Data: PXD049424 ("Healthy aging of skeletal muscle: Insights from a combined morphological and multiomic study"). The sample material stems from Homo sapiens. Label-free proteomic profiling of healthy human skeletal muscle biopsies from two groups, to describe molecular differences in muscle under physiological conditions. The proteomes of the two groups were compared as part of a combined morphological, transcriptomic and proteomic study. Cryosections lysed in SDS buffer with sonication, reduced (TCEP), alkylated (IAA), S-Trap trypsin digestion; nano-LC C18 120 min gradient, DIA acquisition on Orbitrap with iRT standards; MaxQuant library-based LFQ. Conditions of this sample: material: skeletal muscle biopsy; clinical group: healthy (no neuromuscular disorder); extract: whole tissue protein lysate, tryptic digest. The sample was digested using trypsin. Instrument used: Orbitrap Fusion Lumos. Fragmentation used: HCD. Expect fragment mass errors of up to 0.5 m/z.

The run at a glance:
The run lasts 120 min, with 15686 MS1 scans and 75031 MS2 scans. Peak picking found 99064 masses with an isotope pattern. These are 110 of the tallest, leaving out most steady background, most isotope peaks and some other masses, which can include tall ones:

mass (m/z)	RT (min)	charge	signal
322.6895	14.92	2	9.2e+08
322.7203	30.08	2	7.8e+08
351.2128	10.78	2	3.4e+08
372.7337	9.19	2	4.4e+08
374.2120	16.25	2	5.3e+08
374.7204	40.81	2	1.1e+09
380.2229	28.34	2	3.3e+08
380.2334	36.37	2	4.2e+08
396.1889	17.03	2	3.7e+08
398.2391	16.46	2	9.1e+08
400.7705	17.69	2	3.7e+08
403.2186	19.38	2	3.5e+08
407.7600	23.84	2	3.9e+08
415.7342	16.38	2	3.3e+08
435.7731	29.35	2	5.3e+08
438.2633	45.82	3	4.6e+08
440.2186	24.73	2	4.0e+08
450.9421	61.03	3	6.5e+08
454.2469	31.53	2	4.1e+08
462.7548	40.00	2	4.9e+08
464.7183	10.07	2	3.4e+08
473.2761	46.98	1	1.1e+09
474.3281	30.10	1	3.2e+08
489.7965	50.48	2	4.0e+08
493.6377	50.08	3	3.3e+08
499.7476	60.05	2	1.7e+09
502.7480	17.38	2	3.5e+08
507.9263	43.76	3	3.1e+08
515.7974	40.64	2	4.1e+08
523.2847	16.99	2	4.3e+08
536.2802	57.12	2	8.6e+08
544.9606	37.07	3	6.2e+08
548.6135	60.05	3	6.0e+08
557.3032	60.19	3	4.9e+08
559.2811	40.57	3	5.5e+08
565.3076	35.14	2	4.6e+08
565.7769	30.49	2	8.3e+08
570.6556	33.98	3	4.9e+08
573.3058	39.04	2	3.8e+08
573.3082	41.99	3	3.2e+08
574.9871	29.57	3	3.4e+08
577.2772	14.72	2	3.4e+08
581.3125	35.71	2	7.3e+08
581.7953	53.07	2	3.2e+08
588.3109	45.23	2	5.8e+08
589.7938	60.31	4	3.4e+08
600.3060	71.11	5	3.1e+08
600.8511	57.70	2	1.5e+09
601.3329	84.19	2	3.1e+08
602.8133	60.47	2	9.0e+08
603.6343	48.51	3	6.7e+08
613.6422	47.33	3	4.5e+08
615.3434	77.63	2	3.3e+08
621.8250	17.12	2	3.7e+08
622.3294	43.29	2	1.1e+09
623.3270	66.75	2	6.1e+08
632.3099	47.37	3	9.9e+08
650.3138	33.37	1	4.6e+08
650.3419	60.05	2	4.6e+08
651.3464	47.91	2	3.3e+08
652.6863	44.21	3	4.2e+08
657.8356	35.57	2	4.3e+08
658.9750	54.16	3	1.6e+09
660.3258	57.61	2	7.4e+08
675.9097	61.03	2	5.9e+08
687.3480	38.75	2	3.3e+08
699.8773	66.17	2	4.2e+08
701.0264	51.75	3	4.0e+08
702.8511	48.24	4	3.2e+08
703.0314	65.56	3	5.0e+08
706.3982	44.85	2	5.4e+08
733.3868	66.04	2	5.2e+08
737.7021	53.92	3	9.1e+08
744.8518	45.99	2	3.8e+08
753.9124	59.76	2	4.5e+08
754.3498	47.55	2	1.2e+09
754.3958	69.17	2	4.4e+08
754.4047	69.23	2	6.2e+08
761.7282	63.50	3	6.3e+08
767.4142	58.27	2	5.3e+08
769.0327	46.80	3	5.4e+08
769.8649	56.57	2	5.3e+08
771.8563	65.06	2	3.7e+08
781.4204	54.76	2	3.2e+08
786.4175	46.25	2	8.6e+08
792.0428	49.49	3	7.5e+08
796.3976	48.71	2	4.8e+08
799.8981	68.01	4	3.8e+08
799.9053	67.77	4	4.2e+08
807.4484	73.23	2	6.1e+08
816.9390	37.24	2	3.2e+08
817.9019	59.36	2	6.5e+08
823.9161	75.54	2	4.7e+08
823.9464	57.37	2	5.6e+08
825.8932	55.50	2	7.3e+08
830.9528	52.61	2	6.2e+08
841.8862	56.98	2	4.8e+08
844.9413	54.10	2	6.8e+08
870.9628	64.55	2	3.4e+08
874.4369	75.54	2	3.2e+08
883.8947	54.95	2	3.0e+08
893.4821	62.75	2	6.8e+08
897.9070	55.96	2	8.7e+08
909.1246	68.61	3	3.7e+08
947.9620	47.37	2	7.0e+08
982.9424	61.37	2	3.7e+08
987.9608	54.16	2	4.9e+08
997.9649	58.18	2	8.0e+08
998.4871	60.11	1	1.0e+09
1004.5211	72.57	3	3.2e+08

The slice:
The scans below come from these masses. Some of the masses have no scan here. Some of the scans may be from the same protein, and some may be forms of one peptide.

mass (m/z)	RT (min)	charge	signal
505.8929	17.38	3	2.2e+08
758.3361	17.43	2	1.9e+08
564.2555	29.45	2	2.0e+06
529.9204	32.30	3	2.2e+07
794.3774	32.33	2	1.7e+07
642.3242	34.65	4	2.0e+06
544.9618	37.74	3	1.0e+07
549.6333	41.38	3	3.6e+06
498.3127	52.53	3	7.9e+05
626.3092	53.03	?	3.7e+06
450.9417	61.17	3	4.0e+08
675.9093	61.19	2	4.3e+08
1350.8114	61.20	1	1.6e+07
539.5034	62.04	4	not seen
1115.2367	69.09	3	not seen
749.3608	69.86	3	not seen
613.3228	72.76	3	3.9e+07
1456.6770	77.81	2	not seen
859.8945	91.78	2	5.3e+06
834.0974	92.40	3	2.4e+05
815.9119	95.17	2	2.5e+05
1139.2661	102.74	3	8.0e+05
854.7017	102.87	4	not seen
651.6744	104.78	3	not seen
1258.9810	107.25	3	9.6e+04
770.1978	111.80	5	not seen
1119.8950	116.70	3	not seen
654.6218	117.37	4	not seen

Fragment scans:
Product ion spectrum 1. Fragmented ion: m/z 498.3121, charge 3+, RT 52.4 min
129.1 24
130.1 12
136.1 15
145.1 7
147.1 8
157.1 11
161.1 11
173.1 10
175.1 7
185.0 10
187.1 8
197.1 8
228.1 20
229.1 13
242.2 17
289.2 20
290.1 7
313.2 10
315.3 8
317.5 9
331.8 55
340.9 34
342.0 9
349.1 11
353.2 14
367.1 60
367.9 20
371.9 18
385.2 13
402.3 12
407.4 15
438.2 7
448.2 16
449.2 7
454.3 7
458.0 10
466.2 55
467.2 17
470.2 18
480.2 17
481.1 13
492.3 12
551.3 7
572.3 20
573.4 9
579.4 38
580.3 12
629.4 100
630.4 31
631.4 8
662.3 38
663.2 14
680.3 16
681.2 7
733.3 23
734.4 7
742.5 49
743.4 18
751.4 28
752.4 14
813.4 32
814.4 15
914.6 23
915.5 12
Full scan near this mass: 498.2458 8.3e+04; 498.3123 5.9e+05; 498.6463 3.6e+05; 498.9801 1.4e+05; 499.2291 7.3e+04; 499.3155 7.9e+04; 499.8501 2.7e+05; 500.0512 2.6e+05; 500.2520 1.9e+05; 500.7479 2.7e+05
Matched peaks:
y1-H2O: 129.1
y2++: 145.1
y1: 147.1
y2: 289.2
y6++: 315.3
b7-H2O++: 331.8
b7++: 340.9
b4-H2O: 349.1
b4: 367.1
y7++: 371.9
y3: 402.3
y8++: 407.4
a5: 438.2
y9++: 458.0
b5: 466.2
b5 isotope: 467.2
precursor-H2O+++: 492.3
a6: 551.3
y5: 572.3
y5 isotope: 573.4
b6: 579.4
b6 isotope: 580.3
y6: 629.4
y6 isotope: 630.4
b7-H2O: 662.3
b7-H2O isotope: 663.2
b7: 680.3
b7 isotope: 681.2
b8-H2O: 733.3
b8-H2O isotope: 734.4
y7: 742.5
y7 isotope: 743.4
b8: 751.4
b8 isotope: 752.4
y8: 813.4
y8 isotope: 814.4
y9: 914.6
y9 isotope: 915.5
Possible identities:
1. HGATVLTALGGILK(me)K - 90%

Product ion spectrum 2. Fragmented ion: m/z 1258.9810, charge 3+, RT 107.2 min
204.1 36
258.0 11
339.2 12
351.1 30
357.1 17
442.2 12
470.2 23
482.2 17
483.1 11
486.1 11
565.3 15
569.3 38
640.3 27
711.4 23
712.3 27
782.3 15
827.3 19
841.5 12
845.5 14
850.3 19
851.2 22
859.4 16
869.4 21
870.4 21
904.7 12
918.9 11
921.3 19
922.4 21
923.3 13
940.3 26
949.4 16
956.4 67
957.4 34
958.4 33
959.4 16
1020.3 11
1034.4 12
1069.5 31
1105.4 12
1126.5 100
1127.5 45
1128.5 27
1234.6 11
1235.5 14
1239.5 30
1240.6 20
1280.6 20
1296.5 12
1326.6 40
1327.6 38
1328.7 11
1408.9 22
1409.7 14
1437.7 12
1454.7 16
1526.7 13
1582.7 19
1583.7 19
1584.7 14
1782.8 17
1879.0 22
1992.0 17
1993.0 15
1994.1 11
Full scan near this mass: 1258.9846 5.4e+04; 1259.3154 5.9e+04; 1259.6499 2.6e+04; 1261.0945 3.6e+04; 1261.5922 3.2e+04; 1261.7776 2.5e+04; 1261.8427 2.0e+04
Matched peaks:
y2: 204.1
y3: 351.1
a5: 442.2
b5: 470.2
y4: 482.2
b6-H2O: 565.3
y5: 569.3
y6: 640.3
y7: 711.4
b7: 712.3
y8: 782.3
b8-H2O: 841.5
b8: 859.4
y9: 869.4
b17++: 904.7
y10: 956.4
y10 isotope: 957.4
y11: 1069.5
y12: 1126.5
y12 isotope: 1127.5
y13: 1239.5
y13 isotope: 1240.6
y14: 1326.6
y14 isotope: 1327.6
y29++: 1408.9
y15-NH3: 1437.7
y15: 1454.7
y17: 1582.7
y17 isotope: 1583.7
y19: 1782.8
b18: 1879.0
b19: 1992.0
b19 isotope: 1993.0
Possible identities:
1. ILTAALEFVPAHGWTAEAIAEGAQSLGLSSAAASMFGK as its M+1 isotope - 90%

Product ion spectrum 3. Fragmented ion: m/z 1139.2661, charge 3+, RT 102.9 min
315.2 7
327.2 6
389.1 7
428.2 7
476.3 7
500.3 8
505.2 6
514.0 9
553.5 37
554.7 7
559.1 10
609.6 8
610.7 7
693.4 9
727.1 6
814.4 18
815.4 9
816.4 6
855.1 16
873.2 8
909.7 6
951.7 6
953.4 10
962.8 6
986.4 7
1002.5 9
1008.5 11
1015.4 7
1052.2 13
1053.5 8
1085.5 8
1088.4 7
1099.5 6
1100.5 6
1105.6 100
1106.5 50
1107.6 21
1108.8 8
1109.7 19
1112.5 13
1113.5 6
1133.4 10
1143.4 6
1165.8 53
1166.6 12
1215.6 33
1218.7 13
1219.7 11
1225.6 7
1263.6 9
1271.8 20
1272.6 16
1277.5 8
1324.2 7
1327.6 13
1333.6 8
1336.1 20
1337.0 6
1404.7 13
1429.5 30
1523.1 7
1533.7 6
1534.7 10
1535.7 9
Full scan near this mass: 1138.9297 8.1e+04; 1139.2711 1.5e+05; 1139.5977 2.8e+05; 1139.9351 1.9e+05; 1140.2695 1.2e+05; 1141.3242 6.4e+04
Matched peaks:
y5++: 315.2
y8++: 476.3
y4: 500.3
y10++: 553.5
b6: 559.1
y7: 814.4
y7 isotope: 815.4
b8: 873.2
y17++: 909.7
y25+++: 953.4
b9: 986.4
y18++: 1002.5
y9: 1008.5
y19++: 1052.2
b10: 1085.5
b20++: 1099.5
y20-H2O++: 1100.5
y10: 1105.6
y10 isotope: 1106.5
y20++: 1109.7
precursor-H2O+++: 1133.4
y21++: 1165.8
y22++: 1215.6
y11: 1218.7
y11 isotope: 1219.7
y23-NH3++ or y23-H2O++: 1263.6
y12: 1333.6
y24++: 1336.1
y13: 1404.7
y25++: 1429.5
y14: 1533.7
Possible identities:
1. GLSDGEWQLVLN(deam)VWGKVEADIPGHGQEVLIR - 70%
2. GLSDGEWQLVLNVWGKVEADIPGHGQEVLIR as its M+1 isotope - 25%
The extra dalton could be deamidation or an isotope peak.

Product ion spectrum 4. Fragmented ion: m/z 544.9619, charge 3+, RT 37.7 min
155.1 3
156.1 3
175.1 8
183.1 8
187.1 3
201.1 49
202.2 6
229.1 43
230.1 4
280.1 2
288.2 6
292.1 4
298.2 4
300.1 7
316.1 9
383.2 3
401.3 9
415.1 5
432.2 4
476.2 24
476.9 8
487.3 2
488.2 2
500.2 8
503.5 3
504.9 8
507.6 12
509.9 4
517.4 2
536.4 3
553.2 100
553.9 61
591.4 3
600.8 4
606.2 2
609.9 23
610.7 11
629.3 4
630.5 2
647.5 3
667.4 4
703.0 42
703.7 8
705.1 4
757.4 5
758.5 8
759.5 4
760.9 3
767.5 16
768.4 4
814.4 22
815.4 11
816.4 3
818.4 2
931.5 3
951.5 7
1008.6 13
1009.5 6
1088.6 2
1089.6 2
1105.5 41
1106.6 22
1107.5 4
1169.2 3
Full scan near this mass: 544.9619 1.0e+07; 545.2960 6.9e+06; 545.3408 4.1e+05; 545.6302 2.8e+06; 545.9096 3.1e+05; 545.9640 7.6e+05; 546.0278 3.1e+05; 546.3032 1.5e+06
Matched peaks:
y1: 175.1
a2: 201.1
b2: 229.1
y2: 288.2
b3: 300.1
y3-H2O: 383.2
y3: 401.3
b4: 415.1
y8++: 476.2
y9++: 504.9
y10++: 553.2
y11++: 609.9
y5: 629.3
y5 isotope: 630.5
y12++: 667.4
y13++: 703.0
y6: 757.4
y14-H2O++: 758.5
y14++: 767.5
y7: 814.4
y7 isotope: 815.4
y8: 951.5
y9: 1008.6
y9 isotope: 1009.5
y10: 1105.5
y10 isotope: 1106.6
Possible identities:
1. VEADIPGHGQEVLIR - 99%

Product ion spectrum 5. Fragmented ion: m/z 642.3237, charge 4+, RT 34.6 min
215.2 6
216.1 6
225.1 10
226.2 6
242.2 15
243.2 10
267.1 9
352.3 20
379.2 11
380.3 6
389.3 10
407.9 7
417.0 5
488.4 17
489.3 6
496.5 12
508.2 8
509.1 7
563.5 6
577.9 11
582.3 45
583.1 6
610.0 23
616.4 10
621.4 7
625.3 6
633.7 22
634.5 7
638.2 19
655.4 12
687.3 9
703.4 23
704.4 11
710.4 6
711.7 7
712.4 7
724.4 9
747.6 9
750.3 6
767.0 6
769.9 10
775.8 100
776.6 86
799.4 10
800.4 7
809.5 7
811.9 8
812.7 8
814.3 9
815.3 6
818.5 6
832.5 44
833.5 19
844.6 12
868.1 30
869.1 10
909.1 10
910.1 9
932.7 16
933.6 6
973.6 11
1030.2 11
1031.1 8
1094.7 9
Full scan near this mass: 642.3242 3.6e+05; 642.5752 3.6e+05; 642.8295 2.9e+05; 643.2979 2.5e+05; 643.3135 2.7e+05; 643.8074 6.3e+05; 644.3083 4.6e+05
Matched peaks: no assignments
Possible identities: no reliable match

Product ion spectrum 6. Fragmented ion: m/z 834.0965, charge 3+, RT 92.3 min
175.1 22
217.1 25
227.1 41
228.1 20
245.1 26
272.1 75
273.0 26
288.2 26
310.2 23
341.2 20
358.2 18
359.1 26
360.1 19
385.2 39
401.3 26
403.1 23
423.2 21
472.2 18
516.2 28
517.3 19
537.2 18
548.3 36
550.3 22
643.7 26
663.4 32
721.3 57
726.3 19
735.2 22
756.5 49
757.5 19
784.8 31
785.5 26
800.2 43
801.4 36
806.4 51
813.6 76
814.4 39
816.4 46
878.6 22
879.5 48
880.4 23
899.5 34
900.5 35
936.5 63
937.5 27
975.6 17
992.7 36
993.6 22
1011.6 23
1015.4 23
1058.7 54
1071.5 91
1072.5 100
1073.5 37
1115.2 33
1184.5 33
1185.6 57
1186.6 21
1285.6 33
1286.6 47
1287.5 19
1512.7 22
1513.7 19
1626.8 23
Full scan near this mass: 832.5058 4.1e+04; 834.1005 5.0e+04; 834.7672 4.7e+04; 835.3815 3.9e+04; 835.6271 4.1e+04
Matched peaks:
y1: 175.1
b3: 272.1
y2: 288.2
b4: 385.2
y3: 401.3
b5: 516.2
y4: 548.3
y11++: 643.7
y5: 663.4
b7-H2O: 726.3
y13++: 756.5
y14++: 784.8
y6 or y22+++: 800.2
y15++: 813.6
y7: 899.5
y17++: 936.5
y18++: 992.7
y19++: 1058.7
y9: 1071.5
y20++: 1115.2
y10: 1184.5
y11: 1285.6
Possible identities:
1. TGILMLN(deam)MGGPETLGDVHDFLLR - 60%
2. anything else - 40%

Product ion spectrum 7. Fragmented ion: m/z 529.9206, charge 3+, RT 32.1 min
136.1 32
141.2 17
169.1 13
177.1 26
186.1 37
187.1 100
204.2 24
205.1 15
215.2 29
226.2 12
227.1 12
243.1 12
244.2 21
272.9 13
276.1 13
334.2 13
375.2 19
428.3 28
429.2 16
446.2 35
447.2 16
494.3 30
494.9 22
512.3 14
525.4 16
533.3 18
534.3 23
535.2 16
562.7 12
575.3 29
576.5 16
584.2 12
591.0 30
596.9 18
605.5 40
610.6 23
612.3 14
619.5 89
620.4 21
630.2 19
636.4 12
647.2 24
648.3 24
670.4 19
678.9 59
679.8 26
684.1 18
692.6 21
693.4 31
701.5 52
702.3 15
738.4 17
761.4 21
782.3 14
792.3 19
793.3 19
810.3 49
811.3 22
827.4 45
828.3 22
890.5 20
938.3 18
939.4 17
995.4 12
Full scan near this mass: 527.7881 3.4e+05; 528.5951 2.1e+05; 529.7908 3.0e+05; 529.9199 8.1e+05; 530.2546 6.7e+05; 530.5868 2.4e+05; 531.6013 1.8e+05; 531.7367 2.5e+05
Matched peaks:
Y immonium: 136.1
y2-H2O: 186.1
y2-NH3: 187.1
y2: 204.2
b2-H2O: 226.2
b2: 244.2
y3-NH3: 334.2
b3: 375.2
b4-H2O: 428.3
b4: 446.2
b5: 533.3
b9++: 534.3
b10++: 591.0
b11++: 619.5
b6-NH3: 630.2
b6: 647.2
b7: 810.3
b7 isotope: 811.3
b8: 938.3
Possible identities:
1. KDMASNYKELGFQG - 99%

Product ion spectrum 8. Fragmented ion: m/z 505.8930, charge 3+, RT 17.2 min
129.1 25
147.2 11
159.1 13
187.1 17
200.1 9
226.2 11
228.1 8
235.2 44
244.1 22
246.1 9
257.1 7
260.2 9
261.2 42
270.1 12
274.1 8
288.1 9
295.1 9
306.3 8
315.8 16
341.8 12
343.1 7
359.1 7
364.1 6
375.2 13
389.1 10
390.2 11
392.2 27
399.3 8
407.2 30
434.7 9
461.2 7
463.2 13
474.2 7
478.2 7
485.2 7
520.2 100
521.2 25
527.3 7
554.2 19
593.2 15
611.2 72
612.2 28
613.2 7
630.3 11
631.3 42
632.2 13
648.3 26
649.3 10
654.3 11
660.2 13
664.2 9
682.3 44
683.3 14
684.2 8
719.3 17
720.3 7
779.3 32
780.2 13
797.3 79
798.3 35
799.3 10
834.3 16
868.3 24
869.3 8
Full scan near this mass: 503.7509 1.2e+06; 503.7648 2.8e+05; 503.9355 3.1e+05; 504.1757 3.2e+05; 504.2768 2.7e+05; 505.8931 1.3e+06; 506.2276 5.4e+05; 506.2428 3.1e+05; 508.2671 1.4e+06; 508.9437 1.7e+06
Matched peaks:
y1: 147.2
b2: 235.2
y2-NH3: 244.1
y2: 261.2
b3-H2O: 274.1
b6++: 306.3
b7++: 341.8
b4-H2O: 389.1
y3: 392.2
b8++: 399.3
b4: 407.2
b9++: 434.7
y4: 463.2
y5: 520.2
y5 isotope: 521.2
b11++: 527.3
b5: 554.2
b6-H2O: 593.2
b6: 611.2
b6 isotope: 612.2
y6-NH3: 631.3
y6-NH3 isotope: 632.2
y6: 648.3
y6 isotope: 649.3
b7-H2O: 664.2
b7: 682.3
b7 isotope: 683.3
y7: 719.3
y7 isotope: 720.3
b8-H2O: 779.3
b8-H2O isotope: 780.2
b8: 797.3
b8 isotope: 798.3
y8: 834.3
b9: 868.3
b9 isotope: 869.3
Possible identities:
1. HPGDFGADAQGAMNK - 99%

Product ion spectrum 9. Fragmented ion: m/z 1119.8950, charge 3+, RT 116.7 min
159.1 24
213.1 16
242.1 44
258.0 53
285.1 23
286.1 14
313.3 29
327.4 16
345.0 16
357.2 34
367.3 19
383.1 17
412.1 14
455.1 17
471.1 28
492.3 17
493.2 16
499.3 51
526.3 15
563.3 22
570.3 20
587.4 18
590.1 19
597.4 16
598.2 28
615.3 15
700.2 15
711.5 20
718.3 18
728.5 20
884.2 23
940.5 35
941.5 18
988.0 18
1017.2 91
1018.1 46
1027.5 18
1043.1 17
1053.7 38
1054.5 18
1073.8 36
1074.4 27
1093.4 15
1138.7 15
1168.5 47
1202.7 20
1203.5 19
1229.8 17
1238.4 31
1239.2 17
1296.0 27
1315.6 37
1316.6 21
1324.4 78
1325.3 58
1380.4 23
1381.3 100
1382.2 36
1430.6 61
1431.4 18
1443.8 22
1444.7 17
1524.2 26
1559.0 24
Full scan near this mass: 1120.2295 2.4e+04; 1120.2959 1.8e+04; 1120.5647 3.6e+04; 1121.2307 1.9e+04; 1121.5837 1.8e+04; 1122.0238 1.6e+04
Matched peaks:
W immonium: 159.1
b3: 242.1
a4: 285.1
b4: 313.3
y3: 345.0
a5 or y8++: 471.1
y4: 492.3
b5: 499.3
y5: 563.3
a6: 570.3
b6: 598.2
b7: 711.5
y8: 940.5
y8 isotope: 941.5
y17++: 1017.2
y9: 1053.7
y9 isotope: 1054.5
y18++: 1073.8
y10: 1168.5
y20++: 1202.7
y21++: 1238.4
y22++: 1296.0
y11: 1315.6
y11 isotope: 1316.6
y23++: 1324.4
y25++: 1430.6
y12: 1443.8
y12 isotope: 1444.7
y27++ or y13: 1559.0
Possible identities:
1. AGLAWVLGDAEELPFDDDKFDIYTIAFGIR - 99%

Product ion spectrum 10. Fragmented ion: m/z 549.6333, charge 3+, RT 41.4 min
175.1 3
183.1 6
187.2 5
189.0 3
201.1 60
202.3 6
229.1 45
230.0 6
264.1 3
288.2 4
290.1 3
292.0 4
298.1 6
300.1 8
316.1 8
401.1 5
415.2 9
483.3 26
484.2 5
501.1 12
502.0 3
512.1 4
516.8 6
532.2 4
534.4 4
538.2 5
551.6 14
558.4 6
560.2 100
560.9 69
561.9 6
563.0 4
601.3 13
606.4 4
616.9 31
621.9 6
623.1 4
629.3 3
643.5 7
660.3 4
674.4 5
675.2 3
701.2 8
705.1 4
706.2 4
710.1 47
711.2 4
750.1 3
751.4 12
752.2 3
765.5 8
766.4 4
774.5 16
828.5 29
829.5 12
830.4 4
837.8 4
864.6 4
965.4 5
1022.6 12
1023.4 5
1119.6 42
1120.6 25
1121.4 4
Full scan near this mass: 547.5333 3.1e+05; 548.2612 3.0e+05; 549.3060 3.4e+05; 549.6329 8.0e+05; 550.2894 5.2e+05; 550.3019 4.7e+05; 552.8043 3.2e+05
Compared with scan 4, this peptide measures about 14.01 Da heavier. Shared peaks include that scan's b2, b3, b4, y1 and y2. Moved by the same mass, divided by the ion's charge: that scan's y5 to 643.5, y7 to 828.5, y9 to 1022.6, y10 to 1119.6, y10++ to 560.2.
Matched peaks:
y1: 175.1
a2: 201.1
b2: 229.1
y2: 288.2
b3: 300.1
b4: 415.2
y8++ or y4-NH3: 483.3
y10-H2O++ or y10-NH3++: 551.6
y10++: 560.2
y11++: 616.9
y5: 643.5
y12++: 674.4
y13++: 710.1
y14++: 774.5
y7: 828.5
y7 isotope: 829.5
y9: 1022.6
y9 isotope: 1023.4
y10: 1119.6
y10 isotope: 1120.6
Possible identities:
1. VEADIPGHGQE(me)VLIR - 90%

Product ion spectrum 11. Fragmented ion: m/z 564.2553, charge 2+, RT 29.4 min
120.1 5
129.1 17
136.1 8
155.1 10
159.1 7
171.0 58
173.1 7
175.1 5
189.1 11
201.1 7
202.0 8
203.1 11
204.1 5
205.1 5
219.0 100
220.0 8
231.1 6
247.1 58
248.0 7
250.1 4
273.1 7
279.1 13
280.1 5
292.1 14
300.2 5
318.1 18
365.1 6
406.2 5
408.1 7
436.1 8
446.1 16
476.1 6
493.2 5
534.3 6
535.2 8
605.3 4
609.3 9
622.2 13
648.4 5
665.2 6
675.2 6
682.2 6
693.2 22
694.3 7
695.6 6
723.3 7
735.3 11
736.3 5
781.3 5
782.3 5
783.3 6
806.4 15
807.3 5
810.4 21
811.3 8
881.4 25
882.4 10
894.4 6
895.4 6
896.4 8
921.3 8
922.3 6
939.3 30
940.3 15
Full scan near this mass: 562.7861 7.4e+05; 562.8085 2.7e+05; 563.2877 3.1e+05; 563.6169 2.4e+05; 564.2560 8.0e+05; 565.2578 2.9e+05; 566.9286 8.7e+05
Matched peaks:
Y immonium: 136.1
y2-H2O: 171.0
y2: 189.1
a2: 219.0
b2: 247.1
b3 or y3: 318.1
y4: 446.1
y5: 609.3
b6-NH3: 665.2
b6: 682.2
y6: 723.3
a7: 782.3
y7 or b7: 810.4
y8: 881.4
y8 isotope: 882.4
b8-H2O: 921.3
b8: 939.3
b8 isotope: 940.3
Possible identities:
1. DMASNYKELG - 99%

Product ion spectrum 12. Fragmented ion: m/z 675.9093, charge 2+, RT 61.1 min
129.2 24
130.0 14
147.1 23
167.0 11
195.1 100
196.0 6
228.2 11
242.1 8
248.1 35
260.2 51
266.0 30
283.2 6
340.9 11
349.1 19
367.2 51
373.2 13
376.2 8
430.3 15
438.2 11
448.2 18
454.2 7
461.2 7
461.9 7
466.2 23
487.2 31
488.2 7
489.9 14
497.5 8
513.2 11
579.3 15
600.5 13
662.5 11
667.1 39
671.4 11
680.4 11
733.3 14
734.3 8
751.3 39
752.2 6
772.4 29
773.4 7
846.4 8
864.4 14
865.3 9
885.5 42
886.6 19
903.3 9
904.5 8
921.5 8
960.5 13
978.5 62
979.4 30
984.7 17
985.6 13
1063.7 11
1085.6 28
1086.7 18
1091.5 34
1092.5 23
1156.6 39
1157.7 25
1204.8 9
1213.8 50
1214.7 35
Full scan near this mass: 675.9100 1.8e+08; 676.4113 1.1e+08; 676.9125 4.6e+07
Compared with scan 1, this peptide measures about 142.11 Da lighter. The peaks in common include that scan's b4, b5, b6, b7, b8 and y1. Shifted by that mass: that scan's y3 to 260.2 (y2 here), y5 to 430.3 (y4 here), y6 to 487.2 (y5 here), y7 to 600.5 (y6 here), y8 to 671.4 (y7 here).
Matched peaks:
y1: 147.1
a2: 167.0
b2: 195.1
y2-H2O: 242.1
b3-H2O: 248.1
y2: 260.2
b3: 266.0
b4-H2O: 349.1
b4: 367.2
y3: 373.2
b8++: 376.2
y4: 430.3
a5: 438.2
b5-H2O: 448.2
b10++: 461.2
b5: 466.2
y5: 487.2
y5 isotope: 488.2
b11++: 489.9
b6: 579.3
y6: 600.5
precursor-H2O++: 667.1
y7: 671.4
b7: 680.4
b8-H2O: 733.3
b8: 751.3
b8 isotope: 752.2
y8: 772.4
y8 isotope: 773.4
b9-H2O: 846.4
b9: 864.4
b9 isotope: 865.3
y9: 885.5
y9 isotope: 886.6
b10: 921.5
b11-H2O: 960.5
b11: 978.5
b11 isotope: 979.4
y10: 984.7
y10 isotope: 985.6
y11: 1085.6
y11 isotope: 1086.7
b12: 1091.5
b12 isotope: 1092.5
y12: 1156.6
y12 isotope: 1157.7
b13: 1204.8
y13: 1213.8
y13 isotope: 1214.7
Possible identities:
1. HGATVLTALGGILK - 99%

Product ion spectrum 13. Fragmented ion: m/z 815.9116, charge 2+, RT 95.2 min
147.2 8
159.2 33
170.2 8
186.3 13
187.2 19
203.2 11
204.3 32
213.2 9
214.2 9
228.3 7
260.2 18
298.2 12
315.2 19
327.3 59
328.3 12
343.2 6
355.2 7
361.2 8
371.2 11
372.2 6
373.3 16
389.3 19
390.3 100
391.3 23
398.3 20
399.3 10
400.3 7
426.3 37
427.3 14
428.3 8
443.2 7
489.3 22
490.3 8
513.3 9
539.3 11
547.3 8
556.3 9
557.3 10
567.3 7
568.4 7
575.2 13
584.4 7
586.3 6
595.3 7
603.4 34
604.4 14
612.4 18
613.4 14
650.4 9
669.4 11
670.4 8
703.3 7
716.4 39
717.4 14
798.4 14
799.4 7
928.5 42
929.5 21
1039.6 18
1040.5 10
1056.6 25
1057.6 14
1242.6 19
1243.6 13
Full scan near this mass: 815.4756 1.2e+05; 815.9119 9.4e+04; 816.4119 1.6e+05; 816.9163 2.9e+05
Matched peaks:
y1: 147.2
W immonium: 159.2
y2-NH3: 187.2
b2: 203.2
y2: 204.3
b3: 260.2
a4: 361.2
b4-H2O: 371.2
y3-NH3: 373.3
b4: 389.3
y3: 390.3
y3 isotope: 391.3
y4: 489.3
y4 isotope: 490.3
a5: 547.3
b5-H2O: 557.3
b5: 575.2
y5-NH3: 586.3
y5: 603.4
y5 isotope: 604.4
b6: 703.3
y6: 716.4
y6 isotope: 717.4
b7-H2O or y7-NH3: 798.4
y8: 928.5
y8 isotope: 929.5
y9-NH3: 1039.6
y9-NH3 isotope: 1040.5
y9: 1056.6
y9 isotope: 1057.6
y10: 1242.6
y10 isotope: 1243.6
Possible identities:
1. SDGEWQLVLNVWGK - 99%

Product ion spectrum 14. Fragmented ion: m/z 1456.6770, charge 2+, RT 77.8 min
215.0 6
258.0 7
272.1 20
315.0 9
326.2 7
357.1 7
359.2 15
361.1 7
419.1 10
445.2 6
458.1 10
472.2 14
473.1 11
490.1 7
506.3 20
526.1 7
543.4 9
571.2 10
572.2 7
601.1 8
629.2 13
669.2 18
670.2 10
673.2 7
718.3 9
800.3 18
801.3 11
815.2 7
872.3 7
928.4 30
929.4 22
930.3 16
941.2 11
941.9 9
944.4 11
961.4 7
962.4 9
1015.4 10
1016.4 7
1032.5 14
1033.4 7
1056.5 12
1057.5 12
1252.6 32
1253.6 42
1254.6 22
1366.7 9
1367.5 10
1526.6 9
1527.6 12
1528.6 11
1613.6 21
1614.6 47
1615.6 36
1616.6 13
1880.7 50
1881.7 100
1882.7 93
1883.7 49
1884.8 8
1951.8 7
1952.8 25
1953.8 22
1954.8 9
Matched peaks:
b2: 215.0
y2: 272.1
b3-H2O: 326.2
y3: 419.1
b4: 472.2
y4: 506.3
a5: 543.4
b5: 571.2
y5: 669.2
y5 isotope: 670.2
b6: 718.3
y6: 800.3
y6 isotope: 801.3
b7-NH3: 815.2
y8: 928.4
y8 isotope: 929.4
y17++: 941.2
b8-NH3: 944.4
b8: 961.4
b9-NH3: 1015.4
b9-NH3 isotope: 1016.4
b9: 1032.5
b9 isotope: 1033.4
y9: 1056.5
y11: 1252.6
y12: 1366.7
y13: 1526.6
y14: 1613.6
y17: 1880.7
y18: 1951.8
Possible identities:
1. LTEQVFNEAPGISC(cam)NPVQGAMYSFPR - 90%

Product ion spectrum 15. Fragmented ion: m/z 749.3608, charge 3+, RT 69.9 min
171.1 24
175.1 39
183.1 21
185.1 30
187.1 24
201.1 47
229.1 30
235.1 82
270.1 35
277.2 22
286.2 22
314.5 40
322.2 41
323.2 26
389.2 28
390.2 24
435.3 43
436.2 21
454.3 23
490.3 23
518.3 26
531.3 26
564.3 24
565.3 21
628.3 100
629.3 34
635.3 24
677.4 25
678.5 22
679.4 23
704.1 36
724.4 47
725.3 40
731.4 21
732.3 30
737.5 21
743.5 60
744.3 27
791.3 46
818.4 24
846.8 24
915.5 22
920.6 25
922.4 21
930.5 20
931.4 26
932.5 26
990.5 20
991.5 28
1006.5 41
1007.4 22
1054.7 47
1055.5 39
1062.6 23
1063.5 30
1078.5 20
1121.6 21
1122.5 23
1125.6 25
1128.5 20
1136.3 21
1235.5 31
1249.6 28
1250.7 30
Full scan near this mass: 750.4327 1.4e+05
Matched peaks:
y1: 175.1
b2: 235.1
y2: 322.2
b4-H2O: 389.2
y3: 435.3
b10-H2O++: 490.3
y4: 564.3
y5: 677.4
y6-NH3: 731.4
precursor-H2O+++: 743.5
y15++: 818.4
y16++: 846.8
y17++: 920.6
y8: 990.5
y19++: 1006.5
y9: 1121.6
b12: 1125.6
y11: 1249.6
Possible identities:
1. HPGDFGADAQ(deam)GAMNKALELFR - 60%
2. HPGDFGADAQGAMN(deam)KALELFR - 30%
The doubt is over which residue is modified.

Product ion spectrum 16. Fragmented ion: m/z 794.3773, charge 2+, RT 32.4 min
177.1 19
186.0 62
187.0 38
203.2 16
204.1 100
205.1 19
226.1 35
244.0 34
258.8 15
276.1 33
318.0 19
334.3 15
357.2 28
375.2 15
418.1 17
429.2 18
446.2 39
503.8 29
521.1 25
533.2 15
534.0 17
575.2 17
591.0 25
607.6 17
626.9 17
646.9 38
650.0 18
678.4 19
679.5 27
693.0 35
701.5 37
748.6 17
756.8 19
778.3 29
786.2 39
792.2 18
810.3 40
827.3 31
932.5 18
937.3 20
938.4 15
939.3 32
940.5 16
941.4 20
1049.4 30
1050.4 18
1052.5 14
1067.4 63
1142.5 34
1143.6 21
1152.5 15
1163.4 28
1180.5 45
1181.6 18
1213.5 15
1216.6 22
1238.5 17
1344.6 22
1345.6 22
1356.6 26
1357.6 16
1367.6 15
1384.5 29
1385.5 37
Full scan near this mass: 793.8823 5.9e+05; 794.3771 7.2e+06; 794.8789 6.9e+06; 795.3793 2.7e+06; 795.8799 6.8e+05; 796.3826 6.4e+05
Same neutral mass as scan 7, at another charge and at about the same time. The peaks in common include scan 7's b2, b3, b4, b5, b7, b8 and y2.
Matched peaks:
y2-H2O: 186.0
y2: 204.1
b2-H2O: 226.1
b2: 244.0
b3-H2O: 357.2
b3: 375.2
a4: 418.1
b4-NH3: 429.2
b4: 446.2
y5: 521.1
b5: 533.2
b12++: 693.0
b13++: 756.8
y7: 778.3
precursor-NH3++: 786.2
b7-H2O: 792.2
b7: 810.3
b8: 938.4
y8: 941.4
b9-H2O: 1049.4
b9: 1067.4
y10: 1142.5
y10 isotope: 1143.6
a10: 1152.5
b10-NH3: 1163.4
b10: 1180.5
b10 isotope: 1181.6
y11: 1213.5
y12: 1344.6
y12 isotope: 1345.6
a12: 1356.6
b12-NH3: 1367.6
b12: 1384.5
Possible identities:
1. KDMASNYKELGFQG - 99%

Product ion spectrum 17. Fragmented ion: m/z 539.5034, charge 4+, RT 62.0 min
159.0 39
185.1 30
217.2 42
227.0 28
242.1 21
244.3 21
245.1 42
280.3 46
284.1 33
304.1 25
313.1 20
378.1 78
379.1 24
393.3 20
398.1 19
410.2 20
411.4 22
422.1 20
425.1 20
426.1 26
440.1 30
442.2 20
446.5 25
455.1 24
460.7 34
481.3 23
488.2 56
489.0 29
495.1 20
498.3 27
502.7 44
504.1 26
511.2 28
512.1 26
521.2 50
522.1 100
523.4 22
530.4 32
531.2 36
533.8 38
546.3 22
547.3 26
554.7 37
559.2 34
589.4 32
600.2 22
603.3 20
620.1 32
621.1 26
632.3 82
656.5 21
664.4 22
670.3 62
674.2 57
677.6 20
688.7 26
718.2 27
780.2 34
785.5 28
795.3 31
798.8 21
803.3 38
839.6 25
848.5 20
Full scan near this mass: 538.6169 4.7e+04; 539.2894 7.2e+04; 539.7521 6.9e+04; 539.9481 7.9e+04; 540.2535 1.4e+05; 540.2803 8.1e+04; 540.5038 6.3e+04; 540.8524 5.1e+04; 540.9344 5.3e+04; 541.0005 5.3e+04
Matched peaks:
a2: 217.2
b2-H2O: 227.0
b2: 245.1
y5++: 280.3
y2: 284.1
a3: 304.1
y4: 488.2
b9++: 554.7
y5: 559.2
b10++: 620.1
b17+++ or y17+++: 670.3
y6: 674.2
b6: 718.2
b13++: 798.8
y7: 803.3
y14++: 848.5
Possible identities:
1. FPSQEEFKDMIEDAGFHK - 90%

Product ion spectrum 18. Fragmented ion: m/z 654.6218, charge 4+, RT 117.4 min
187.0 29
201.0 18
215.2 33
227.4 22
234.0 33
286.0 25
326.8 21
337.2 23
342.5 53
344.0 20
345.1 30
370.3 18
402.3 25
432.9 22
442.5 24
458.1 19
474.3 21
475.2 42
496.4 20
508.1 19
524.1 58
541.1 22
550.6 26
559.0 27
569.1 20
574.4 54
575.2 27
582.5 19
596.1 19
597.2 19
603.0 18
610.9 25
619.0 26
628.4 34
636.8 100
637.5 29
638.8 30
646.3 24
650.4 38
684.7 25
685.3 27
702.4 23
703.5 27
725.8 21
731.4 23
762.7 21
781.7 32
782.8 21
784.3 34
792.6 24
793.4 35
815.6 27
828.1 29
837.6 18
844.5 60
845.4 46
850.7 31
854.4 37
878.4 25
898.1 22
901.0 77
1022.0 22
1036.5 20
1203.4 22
Matched peaks:
y2: 234.0
y3-NH3: 345.1
b4-H2O or y4-NH3: 458.1
y4: 475.2
y5: 574.4
b10++: 628.4
b16+++: 638.8
precursor-H2O++++: 650.4
y6: 702.4
b6: 703.5
b13++: 793.4
b14++: 844.5
b15++: 901.0
b17++: 1022.0
Possible identities:
1. HKIPVKYLEFISECIIQVLQSK - 99%

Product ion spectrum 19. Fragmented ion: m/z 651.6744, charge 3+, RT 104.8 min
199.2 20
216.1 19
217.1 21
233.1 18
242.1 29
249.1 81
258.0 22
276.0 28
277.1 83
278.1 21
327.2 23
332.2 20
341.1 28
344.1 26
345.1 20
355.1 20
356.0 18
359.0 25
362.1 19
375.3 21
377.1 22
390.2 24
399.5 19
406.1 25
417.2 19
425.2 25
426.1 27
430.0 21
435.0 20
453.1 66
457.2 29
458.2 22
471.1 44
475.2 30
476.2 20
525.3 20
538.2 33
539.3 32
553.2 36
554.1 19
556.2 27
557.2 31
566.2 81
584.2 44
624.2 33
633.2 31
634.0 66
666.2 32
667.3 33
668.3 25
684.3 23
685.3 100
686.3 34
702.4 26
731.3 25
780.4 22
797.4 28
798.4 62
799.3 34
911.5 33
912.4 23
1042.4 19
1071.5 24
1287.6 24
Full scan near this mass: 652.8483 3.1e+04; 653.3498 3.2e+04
Matched peaks: no assignments
Possible identities: unidentified

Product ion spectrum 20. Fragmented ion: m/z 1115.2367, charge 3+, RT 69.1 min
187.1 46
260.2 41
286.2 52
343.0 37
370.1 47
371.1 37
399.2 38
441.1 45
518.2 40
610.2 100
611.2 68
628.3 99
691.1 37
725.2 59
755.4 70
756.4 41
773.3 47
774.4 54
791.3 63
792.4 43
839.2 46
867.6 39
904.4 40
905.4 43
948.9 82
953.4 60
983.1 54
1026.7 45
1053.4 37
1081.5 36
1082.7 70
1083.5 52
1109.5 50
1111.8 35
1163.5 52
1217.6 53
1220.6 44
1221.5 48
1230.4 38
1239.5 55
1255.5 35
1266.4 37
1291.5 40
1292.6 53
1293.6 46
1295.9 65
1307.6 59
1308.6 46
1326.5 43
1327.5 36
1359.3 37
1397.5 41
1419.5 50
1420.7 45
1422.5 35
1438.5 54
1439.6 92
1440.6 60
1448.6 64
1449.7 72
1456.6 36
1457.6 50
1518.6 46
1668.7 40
Matched peaks:
b2: 187.1
y2: 260.2
b3: 286.2
b4: 399.2
y7: 755.4
y7 isotope: 756.4
b15++: 773.3
b16++: 839.2
b8: 867.6
y16++: 948.9
y18++: 1026.7
y28+++: 1053.4
precursor-H2O+++: 1109.5
y22++: 1239.5
b12: 1292.6
b12 isotope: 1293.6
y23++: 1295.9
b14: 1448.6
b14 isotope: 1449.7
Possible identities:
1. SVVLMSHLGRPDGVPMPDKY(ph)SLEPVAVELK - 65%
2. SVVLMSHLGRPDGVPMPDKYS(ph)LEPVAVELK - 20%
The doubt is over which residue is modified.

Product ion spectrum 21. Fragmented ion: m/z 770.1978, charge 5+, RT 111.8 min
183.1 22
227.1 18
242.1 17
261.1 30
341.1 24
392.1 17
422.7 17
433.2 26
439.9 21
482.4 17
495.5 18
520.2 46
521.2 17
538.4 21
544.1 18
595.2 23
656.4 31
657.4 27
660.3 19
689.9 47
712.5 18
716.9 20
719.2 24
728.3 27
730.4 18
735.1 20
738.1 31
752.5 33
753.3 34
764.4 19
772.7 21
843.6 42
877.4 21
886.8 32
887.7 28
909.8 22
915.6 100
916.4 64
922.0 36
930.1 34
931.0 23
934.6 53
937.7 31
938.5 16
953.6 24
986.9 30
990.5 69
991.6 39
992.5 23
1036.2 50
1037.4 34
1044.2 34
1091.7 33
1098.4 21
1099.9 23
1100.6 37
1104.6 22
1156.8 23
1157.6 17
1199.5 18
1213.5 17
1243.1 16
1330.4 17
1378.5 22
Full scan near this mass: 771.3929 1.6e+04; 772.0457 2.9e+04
Compared with scan 8, the neutral mass is about 2331.30 Da heavier. Recurring here: that scan's y2, y3, y5 and y7.
Matched peaks:
a2: 183.1
y2: 261.1
y3: 392.1
y5: 520.2
y5 isotope: 521.2
b11++: 660.3
y14++: 689.9
y7: 719.2
b7 or y24+++: 843.6
y25+++: 886.8
y26+++: 915.6
y18++: 930.1
y19++: 986.9
b8: 990.5
b8 isotope: 991.6
y20++: 1036.2
y21++: 1099.9
y22++: 1156.8
y23++: 1213.5
y14: 1378.5
Possible identities:
1. IPVKYLEFISECIIQVLQSKHPGDFGADAQGAMNK - 90%

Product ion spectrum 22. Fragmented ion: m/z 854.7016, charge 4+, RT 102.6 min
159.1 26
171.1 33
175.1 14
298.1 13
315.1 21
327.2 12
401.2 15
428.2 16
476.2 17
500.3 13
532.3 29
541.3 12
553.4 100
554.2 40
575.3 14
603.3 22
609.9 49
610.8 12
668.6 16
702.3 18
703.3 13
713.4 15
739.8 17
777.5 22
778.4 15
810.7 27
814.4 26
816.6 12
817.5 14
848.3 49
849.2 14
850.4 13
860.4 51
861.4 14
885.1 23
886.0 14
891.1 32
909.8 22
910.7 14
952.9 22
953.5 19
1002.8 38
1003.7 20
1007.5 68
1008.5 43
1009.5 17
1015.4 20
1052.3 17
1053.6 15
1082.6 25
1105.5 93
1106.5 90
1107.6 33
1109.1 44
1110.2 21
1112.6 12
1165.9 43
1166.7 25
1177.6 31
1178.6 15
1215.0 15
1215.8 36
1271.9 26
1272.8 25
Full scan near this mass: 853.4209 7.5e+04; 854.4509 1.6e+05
Matched peaks:
W immonium: 159.1
b2: 171.1
y1: 175.1
y5++: 315.1
y3: 401.2
y8++: 476.2
y4: 500.3
b6-H2O: 541.3
y10++: 553.4
y11++: 609.9
y21+++: 777.5
y22+++: 810.7
y7: 814.4
y23+++: 848.3
y24+++: 891.1
y17++: 909.8
y18++: 1002.8
y19++: 1052.3
y10: 1105.5
y20++: 1109.1
y21++: 1165.9
y22++: 1215.0
y23++: 1271.9
Possible identities:
1. GLSDGEWQLVLNVWGKVEADIPGHGQEVLIR as its M+1 isotope - 90%

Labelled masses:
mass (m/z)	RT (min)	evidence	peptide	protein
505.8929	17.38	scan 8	HPGDFGADAQGAMNK	MB
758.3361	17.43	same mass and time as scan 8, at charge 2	HPGDFGADAQGAMNK	MB
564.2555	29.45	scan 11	DMASNYKELG	MB
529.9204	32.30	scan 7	KDMASNYKELGFQG	MB
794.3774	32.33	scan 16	KDMASNYKELGFQG	MB
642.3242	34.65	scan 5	unknown	-
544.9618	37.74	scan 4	VEADIPGHGQEVLIR	MB
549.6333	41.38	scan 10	VEADIPGHGQE(me)VLIR	MB
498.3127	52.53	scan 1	HGATVLTALGGILK(me)K	MB
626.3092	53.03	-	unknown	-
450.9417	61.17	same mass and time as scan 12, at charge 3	HGATVLTALGGILK	MB
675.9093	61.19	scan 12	HGATVLTALGGILK	MB
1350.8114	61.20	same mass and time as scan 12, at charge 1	HGATVLTALGGILK	MB
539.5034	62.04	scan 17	FPSQEEFKDMIEDAGFHK	COQ5
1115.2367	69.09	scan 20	SVVLMSHLGRPDGVPMPDKY(ph)SLEPVAVELK (site uncertain)	PGK1
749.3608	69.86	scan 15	HPGDFGADAQ(deam)GAMNKALELFR (site uncertain)	MB
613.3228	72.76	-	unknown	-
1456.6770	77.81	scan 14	LTEQVFNEAPGISC(cam)NPVQGAMYSFPR	GPT
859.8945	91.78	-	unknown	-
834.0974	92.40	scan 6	TGILMLN(deam)MGGPETLGDVHDFLLR (uncertain)	FECH, if the peptide is right
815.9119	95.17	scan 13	SDGEWQLVLNVWGK	MB
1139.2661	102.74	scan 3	GLSDGEWQLVLN(deam)VWGKVEADIPGHGQEVLIR (uncertain)	MB
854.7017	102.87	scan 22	GLSDGEWQLVLNVWGKVEADIPGHGQEVLIR as its M+1 isotope	MB
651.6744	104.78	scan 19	unknown	-
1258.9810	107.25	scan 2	ILTAALEFVPAHGWTAEAIAEGAQSLGLSSAAASMFGK as its M+1 isotope	COQ9
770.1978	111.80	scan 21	IPVKYLEFISECIIQVLQSKHPGDFGADAQGAMNK	MB
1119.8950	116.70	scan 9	AGLAWVLGDAEELPFDDDKFDIYTIAFGIR	COQ5
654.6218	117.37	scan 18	HKIPVKYLEFISECIIQVLQSK	MB

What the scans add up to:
- Scans 1, 3, 4, 7, 8, 10, 11, 12, 13, 15, 16, 18, 21 and 22: 11 peptides of Myoglobin (MB, P02144). These scans cover residues 2-32, 65-79 and 98-154 of its 154 residues.
- Scans 9 and 17: 2 peptides of 2-methoxy-6-polyprenyl-1,4-benzoquinol methylase, mitochondrial (COQ5, Q5HYK3). These scans cover residues 191-220 and 291-308 of its 327 residues.